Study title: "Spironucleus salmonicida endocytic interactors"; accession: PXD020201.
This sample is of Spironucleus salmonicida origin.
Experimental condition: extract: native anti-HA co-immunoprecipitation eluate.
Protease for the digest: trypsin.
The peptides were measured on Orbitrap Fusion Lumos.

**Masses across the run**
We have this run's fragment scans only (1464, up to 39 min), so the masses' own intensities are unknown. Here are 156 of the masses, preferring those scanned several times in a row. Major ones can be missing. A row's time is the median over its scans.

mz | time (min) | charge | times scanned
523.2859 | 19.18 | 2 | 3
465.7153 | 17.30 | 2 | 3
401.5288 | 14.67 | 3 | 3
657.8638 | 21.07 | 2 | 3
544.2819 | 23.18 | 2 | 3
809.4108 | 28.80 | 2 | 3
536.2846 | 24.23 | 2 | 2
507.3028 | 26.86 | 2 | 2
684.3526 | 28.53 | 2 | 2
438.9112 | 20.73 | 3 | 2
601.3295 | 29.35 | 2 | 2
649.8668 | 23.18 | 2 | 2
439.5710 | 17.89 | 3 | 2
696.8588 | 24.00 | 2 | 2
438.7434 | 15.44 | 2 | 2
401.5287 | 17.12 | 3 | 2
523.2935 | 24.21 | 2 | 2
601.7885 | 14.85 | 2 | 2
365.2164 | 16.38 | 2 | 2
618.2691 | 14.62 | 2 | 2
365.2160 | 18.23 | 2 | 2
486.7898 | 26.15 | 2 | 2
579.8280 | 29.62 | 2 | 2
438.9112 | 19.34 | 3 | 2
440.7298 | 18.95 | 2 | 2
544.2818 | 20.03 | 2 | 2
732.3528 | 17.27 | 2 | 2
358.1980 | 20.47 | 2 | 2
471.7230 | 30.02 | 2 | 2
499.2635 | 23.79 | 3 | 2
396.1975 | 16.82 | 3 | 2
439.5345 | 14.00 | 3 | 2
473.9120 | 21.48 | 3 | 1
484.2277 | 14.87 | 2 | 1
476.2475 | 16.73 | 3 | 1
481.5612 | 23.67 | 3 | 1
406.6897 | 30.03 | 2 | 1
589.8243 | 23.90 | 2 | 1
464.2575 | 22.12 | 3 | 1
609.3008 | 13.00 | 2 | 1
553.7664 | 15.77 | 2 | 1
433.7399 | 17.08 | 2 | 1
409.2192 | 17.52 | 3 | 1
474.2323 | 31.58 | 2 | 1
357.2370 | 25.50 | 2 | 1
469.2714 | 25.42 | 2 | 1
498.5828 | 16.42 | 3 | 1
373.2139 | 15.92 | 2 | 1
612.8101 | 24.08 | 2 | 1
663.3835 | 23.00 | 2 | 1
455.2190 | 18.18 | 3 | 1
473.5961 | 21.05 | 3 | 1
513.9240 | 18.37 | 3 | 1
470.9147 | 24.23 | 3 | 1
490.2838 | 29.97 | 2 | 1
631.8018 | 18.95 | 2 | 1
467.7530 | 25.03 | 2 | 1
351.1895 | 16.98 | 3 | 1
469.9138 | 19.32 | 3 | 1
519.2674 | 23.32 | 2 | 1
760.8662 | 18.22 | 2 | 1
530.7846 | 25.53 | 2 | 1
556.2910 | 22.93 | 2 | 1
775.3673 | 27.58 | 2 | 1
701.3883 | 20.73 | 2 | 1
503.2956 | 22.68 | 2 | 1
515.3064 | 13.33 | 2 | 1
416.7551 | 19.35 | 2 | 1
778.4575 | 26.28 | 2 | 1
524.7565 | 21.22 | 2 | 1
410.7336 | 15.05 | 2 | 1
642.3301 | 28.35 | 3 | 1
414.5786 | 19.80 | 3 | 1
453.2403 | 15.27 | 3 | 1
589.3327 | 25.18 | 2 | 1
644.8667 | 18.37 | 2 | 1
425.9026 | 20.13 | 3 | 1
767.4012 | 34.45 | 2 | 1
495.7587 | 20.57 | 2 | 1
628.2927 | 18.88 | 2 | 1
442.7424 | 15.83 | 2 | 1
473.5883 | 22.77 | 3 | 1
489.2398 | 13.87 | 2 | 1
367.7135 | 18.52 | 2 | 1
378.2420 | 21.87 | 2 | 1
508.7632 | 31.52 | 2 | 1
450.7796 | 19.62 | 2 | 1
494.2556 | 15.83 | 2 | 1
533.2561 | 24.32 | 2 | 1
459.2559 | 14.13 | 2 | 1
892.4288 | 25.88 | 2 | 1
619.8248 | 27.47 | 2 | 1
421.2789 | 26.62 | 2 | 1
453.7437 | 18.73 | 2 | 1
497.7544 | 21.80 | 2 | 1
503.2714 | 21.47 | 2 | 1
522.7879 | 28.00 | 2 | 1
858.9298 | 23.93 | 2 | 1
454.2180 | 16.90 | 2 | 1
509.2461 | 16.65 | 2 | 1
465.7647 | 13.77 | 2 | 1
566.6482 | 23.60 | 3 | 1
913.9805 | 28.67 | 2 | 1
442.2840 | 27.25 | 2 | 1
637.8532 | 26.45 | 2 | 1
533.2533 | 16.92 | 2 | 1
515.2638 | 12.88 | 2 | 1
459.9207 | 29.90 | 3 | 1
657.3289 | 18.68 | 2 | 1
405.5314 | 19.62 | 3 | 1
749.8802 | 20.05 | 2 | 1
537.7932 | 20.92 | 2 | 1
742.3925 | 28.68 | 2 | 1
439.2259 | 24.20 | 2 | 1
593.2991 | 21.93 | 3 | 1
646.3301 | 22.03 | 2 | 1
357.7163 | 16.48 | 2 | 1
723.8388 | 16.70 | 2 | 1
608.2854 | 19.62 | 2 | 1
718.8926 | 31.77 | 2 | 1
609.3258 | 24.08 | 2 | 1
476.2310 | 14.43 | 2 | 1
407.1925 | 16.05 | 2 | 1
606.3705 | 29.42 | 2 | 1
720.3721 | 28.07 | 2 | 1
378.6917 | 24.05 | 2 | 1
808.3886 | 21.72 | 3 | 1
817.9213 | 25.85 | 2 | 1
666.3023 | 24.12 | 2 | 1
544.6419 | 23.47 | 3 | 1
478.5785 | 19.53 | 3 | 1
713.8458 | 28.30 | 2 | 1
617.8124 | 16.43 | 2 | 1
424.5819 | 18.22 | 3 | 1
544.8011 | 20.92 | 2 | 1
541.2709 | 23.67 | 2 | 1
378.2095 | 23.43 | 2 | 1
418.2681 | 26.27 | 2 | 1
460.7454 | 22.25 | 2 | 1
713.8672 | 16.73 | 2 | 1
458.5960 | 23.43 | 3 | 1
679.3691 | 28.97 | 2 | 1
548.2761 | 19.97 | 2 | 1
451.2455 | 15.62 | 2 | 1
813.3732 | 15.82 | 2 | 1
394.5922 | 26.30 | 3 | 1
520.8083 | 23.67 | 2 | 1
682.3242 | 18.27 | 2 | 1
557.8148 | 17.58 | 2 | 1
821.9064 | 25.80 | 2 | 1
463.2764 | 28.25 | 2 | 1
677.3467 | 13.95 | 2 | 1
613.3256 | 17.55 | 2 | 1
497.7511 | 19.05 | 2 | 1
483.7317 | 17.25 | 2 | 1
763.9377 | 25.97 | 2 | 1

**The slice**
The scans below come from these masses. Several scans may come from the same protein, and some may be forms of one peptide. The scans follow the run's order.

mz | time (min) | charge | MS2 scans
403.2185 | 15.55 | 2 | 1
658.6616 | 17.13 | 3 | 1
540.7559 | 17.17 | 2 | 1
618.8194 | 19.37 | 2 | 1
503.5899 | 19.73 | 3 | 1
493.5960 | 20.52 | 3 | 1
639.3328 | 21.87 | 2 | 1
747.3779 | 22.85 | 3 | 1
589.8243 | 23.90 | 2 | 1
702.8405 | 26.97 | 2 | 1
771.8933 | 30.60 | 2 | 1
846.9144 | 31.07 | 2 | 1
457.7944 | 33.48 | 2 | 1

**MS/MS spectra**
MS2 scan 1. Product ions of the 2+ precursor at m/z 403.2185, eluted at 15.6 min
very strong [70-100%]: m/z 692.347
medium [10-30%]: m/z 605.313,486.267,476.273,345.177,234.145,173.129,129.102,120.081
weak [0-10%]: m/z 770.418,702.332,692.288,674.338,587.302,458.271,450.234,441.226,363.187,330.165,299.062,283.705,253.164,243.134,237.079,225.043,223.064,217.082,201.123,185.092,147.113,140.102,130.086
Fragment matches: 147.113 -> y1 | 234.145 -> y2 | 363.187 -> y3 | 476.273 -> y4 | 605.313 -> y5 | 692.347 -> y6 | 201.123 -> b2 | 330.165 -> b3 | 129.102 -> y1-18 | 130.086 -> y1-17 | 345.177 -> y3-18 | 587.302 -> y5-18 | 674.338 -> y6-18 | 173.129 -> a2 | 217.082 -> int. SE | 243.134 -> int. EI
Candidate peptides:
* LSEIESK - 98%

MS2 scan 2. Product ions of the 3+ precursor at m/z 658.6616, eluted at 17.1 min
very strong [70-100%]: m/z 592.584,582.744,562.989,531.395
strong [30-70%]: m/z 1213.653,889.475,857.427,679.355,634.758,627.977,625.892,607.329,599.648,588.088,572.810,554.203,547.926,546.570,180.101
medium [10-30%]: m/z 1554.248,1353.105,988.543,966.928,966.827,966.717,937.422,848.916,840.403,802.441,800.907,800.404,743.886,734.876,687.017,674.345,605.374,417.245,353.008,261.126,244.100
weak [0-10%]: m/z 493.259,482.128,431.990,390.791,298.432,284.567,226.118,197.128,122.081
Fragment matches: 417.245 -> y3 | 674.345 -> y5 | 802.441 -> y6 | 889.475 -> y7 | 988.543 -> y8 | 1213.653 -> y10 | 607.329 -> y10^2+ | 679.355 -> y12^2+ | 800.404 -> y14^2+ | 857.427 -> y15^2+ | 261.126 -> b2 | 734.876 -> y13-17^2+ | 848.916 -> y15-17^2+ | 197.128 -> b2-64 | 800.907 -> y14^2+ isotope
Candidate peptides:
* LM(ox)NNQGSPQVSKQELER - 99%

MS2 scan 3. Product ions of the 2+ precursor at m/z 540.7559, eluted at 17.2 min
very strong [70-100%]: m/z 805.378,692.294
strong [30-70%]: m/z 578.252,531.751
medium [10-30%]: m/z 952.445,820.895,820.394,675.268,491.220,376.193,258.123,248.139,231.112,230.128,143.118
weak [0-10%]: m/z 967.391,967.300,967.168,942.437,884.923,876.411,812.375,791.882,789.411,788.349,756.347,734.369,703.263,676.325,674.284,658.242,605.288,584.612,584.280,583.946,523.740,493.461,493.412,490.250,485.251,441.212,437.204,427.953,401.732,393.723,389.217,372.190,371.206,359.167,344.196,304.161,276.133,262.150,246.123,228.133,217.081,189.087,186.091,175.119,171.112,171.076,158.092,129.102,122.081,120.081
Fragment matches: 175.119 -> y1 | 262.150 -> y2 | 376.193 -> y3 | 491.220 -> y4 | 578.252 -> y5 | 692.294 -> y6 | 805.378 -> y7 | 952.445 -> y8 | 276.133 -> b2 | 389.217 -> b3 | 158.092 -> y1-17 | 359.167 -> y3-17 | 674.284 -> y6-18 | 675.268 -> y6-17 | 788.349 -> y7-17 | 258.123 -> b2-18 | 371.206 -> b3-18 | 372.190 -> b3-17 | 485.251 -> b4-18 | 248.139 -> a2 | 531.751 -> precursor-18^2+ | 228.133 -> int. IN | 120.081 -> imm(F)
Candidate peptides:
* QFINSDNSR - 99%

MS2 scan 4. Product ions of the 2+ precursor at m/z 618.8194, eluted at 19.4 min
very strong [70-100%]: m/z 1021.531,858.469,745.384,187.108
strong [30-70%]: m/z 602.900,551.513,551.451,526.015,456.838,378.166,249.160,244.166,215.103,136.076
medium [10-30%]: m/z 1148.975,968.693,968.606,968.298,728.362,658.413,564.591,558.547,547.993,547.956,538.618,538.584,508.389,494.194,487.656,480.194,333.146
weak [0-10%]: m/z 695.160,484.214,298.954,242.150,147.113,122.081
Fragment matches: 147.113 -> y1 | 244.166 -> y2 | 745.384 -> y7 | 858.469 -> y8 | 1021.531 -> y9 | 215.103 -> b2 | 378.166 -> b3 | 728.362 -> y7-17 | 187.108 -> a2 | 242.150 -> int. LQ | 136.076 -> imm(Y)
Candidate peptides:
* DVYLQNSTAPK selected as M+1 - 99%

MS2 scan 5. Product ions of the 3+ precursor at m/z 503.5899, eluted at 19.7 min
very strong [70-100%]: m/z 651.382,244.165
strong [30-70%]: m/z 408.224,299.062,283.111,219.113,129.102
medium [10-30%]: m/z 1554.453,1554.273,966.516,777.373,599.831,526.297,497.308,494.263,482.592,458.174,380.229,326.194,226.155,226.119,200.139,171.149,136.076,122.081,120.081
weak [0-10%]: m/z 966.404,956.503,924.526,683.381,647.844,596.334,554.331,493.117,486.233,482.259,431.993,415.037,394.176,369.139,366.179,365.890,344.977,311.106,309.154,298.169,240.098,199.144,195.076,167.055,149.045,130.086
Fragment matches: 244.165 -> y2 | 497.308 -> y5 | 554.331 -> y6 | 651.382 -> y7 | 326.194 -> y7^2+ | 526.297 -> y11^2+ | 599.831 -> y12^2+ | 311.106 -> b2 | 458.174 -> b3 | 129.102 -> y1-18 | 130.086 -> y1-17 | 226.155 -> y2-18 | 394.176 -> b3-64 | 283.111 -> a2 | 482.259 -> precursor-64^3+ | 219.113 -> int. FA | 309.154 -> int. PGPG | 380.229 -> int. KPGP | 408.224 -> int. PGPGV | 120.081 -> imm(F) | 136.076 -> imm(Y)
Candidate peptides:
* M(ox)YFASNKPGPGVPK - 90%

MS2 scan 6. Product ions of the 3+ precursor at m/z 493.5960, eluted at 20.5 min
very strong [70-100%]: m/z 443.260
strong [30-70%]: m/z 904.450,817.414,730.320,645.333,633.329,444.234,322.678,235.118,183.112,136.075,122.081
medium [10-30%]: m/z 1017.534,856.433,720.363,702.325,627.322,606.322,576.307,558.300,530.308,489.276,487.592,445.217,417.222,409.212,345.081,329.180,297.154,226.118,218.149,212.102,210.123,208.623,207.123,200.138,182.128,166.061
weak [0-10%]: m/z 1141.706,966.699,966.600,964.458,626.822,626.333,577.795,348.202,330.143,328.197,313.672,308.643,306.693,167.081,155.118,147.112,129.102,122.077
Fragment matches: 147.112 -> y1 | 218.149 -> y2 | 443.260 -> y4 | 606.322 -> y5 | 720.363 -> y6 | 817.414 -> y7 | 409.212 -> y7^2+ | 904.450 -> y8 | 1017.534 -> y9 | 577.795 -> y10^2+ | 129.102 -> y1-18 | 328.197 -> y3-18 | 329.180 -> y3-17 | 210.123 -> b2-18 | 444.234 -> b4-18 | 445.217 -> b4-17 | 558.300 -> b5-17 | 645.333 -> b6-17 | 322.678 -> b6-18^2+ | 856.433 -> b8-17 | 200.138 -> a2 | 487.592 -> precursor-18^3+ | 207.123 -> int. PH-28 | 212.102 -> int. PN | 226.118 -> int. PQ | 235.118 -> int. PH | 297.154 -> int. PQA | 348.202 -> int. PHI | 136.075 -> imm(Y)
Candidate peptides:
* QVPHISPNYPQAK - 99%

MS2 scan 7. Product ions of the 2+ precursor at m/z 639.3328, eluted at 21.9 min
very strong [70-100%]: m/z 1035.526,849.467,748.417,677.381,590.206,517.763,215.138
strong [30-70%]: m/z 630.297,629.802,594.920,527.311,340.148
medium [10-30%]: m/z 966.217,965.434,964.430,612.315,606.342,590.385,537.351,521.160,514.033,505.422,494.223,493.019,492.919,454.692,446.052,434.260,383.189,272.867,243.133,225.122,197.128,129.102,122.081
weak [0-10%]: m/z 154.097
Fragment matches: 434.260 -> y4 | 606.342 -> y6 | 677.381 -> y7 | 748.417 -> y8 | 849.467 -> y9 | 1035.526 -> y11 | 243.133 -> b2 | 129.102 -> y1-18 | 225.122 -> b2-18 | 340.148 -> b3-18 | 215.138 -> a2
Candidate peptides:
* EIDATAATASLSK - 99%

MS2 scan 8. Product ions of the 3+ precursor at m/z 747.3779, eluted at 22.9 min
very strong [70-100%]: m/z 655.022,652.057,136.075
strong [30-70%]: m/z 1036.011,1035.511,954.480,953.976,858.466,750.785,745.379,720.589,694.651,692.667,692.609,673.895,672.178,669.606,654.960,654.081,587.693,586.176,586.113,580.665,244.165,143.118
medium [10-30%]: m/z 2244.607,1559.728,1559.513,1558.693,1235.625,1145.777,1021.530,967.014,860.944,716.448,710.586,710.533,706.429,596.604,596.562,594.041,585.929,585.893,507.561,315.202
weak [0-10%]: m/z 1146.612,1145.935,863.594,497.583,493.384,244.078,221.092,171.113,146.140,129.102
Fragment matches: 244.165 -> y2 | 315.202 -> y3 | 745.379 -> y7 | 858.466 -> y8 | 1021.530 -> y9 | 1235.625 -> y11 | 860.944 -> y16^2+ | 953.976 -> y18^2+ | 1035.511 -> y19^2+ | 171.113 -> b2 | 129.102 -> y1-18 | 143.118 -> a2 | 136.075 -> imm(Y) | 954.480 -> y18^2+ isotope | 1036.011 -> y19^2+ isotope
Candidate peptides:
* GIYGENATAKDVYLQNSTAPK - 90%

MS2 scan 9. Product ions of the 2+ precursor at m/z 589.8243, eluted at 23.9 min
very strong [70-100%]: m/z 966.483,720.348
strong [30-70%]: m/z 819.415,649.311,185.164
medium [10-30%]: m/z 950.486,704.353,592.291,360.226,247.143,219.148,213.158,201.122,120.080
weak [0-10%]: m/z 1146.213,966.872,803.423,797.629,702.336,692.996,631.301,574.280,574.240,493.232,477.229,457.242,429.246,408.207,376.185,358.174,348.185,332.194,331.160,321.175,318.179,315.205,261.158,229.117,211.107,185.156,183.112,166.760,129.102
Fragment matches: 321.175 -> y3 | 408.207 -> y4 | 592.291 -> y6 | 649.311 -> y7 | 720.348 -> y8 | 819.415 -> y9 | 966.483 -> y10 | 213.158 -> b2 | 360.226 -> b3 | 129.102 -> y1-18 | 477.229 -> y5-18 | 574.280 -> y6-18 | 631.301 -> y7-18 | 702.336 -> y8-18 | 185.164 -> a2 | 219.148 -> int. FV-28 | 247.143 -> int. FV | 261.158 -> int. IF | 318.179 -> int. FVA | 120.080 -> imm(F)
Candidate peptides:
* VIFVAGPSSSSK - 99%

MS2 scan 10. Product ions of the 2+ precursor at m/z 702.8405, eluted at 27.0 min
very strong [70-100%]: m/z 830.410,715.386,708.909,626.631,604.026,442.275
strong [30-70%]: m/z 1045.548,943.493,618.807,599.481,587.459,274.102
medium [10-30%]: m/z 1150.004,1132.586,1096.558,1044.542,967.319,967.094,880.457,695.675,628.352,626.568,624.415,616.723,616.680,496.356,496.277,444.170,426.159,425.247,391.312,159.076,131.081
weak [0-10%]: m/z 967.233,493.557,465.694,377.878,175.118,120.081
Fragment matches: 175.118 -> y1 | 442.275 -> y4 | 628.352 -> y5 | 715.386 -> y6 | 830.410 -> y7 | 943.493 -> y8 | 1044.542 -> y9 | 159.076 -> b2 | 274.102 -> b3 | 425.247 -> y4-17 | 444.170 -> b5-18 | 131.081 -> a2 | 1045.548 -> y9 isotope
Candidate peptides:
* SADSTLDSWPAVR - 99%

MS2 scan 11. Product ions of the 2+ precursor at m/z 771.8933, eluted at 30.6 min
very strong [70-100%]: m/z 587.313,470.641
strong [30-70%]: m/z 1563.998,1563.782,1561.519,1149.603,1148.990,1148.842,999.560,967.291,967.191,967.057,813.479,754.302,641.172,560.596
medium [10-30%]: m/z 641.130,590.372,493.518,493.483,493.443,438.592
Fragment matches: 587.313 -> y5 | 813.479 -> y7 | 999.560 -> y8
Candidate peptides:
* EGEDIWILPNQTK - 90%

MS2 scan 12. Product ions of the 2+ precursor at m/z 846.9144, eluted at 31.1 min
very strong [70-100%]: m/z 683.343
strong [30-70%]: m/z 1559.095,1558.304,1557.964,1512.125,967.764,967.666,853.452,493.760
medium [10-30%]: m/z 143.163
Fragment matches: 683.343 -> y6 | 853.452 -> y8
Candidate peptides:
* VSLDDFYGLPENAPR - 60%

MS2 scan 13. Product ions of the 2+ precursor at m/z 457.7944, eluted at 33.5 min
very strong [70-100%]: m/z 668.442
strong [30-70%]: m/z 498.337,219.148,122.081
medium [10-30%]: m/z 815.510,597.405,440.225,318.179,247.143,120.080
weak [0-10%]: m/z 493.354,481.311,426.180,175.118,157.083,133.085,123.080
Fragment matches: 175.118 -> y1 | 498.337 -> y4 | 597.405 -> y5 | 668.442 -> y6 | 815.510 -> y7 | 247.143 -> b2 | 318.179 -> b3 | 481.311 -> y4-17 | 219.148 -> a2 | 120.080 -> imm(F)
Candidate peptides:
* VFAVPLLR - 99%

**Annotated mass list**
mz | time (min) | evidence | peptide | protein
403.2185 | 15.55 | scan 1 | LSEIESK | Threonylcarbamoyladenosine tRNA methylthiotransferase (V6M254)
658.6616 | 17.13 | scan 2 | LM(ox)NNQGSPQVSKQELER | Serine/threonine-protein phosphatase (V6LZ66)
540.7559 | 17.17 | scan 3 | QFINSDNSR | Serine/threonine-protein phosphatase (V6LZ66)
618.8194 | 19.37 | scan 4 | DVYLQNSTAPK selected as M+1 | Serine/threonine-protein phosphatase (V6LZ66)
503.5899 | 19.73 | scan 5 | M(ox)YFASNKPGPGVPK | Serine/threonine-protein phosphatase (V6LZ66)
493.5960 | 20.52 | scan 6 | QVPHISPNYPQAK | Uridine kinase (V6LXG7)
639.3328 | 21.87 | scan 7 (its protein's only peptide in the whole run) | EIDATAATASLSK | tryptophan--tRNA ligase (A0A9P8RYT3) (rests on one peptide)
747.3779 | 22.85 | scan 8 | GIYGENATAKDVYLQNSTAPK | Serine/threonine-protein phosphatase (V6LZ66)
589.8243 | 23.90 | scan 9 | VIFVAGPSSSSK | Uridine kinase (V6LXG7)
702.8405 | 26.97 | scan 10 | SADSTLDSWPAVR | Uridine kinase (V6LXG7)
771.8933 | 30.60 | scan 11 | EGEDIWILPNQTK | Uridine kinase (V6LXG7)
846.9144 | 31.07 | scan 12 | VSLDDFYGLPENAPR (uncertain) | Uridine kinase (V6LXG7), if the peptide is right
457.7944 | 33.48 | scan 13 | VFAVPLLR | Uridine kinase (V6LXG7)

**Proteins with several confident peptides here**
- Scans 2, 3, 4, 5 and 8: 5 peptides of Serine/threonine-protein phosphatase (SS50377_10074, V6LZ66). These scans cover residues 14-30, 34-47, 404-424 and 429-437 of its 467 residues.
- Scans 6, 9, 10, 11 and 13: 5 peptides of Uridine kinase (SS50377_10786, V6LXG7). These scans cover residues 370-381, 536-561 and 579-599 of its 637 residues. Scan 12 may belong here too.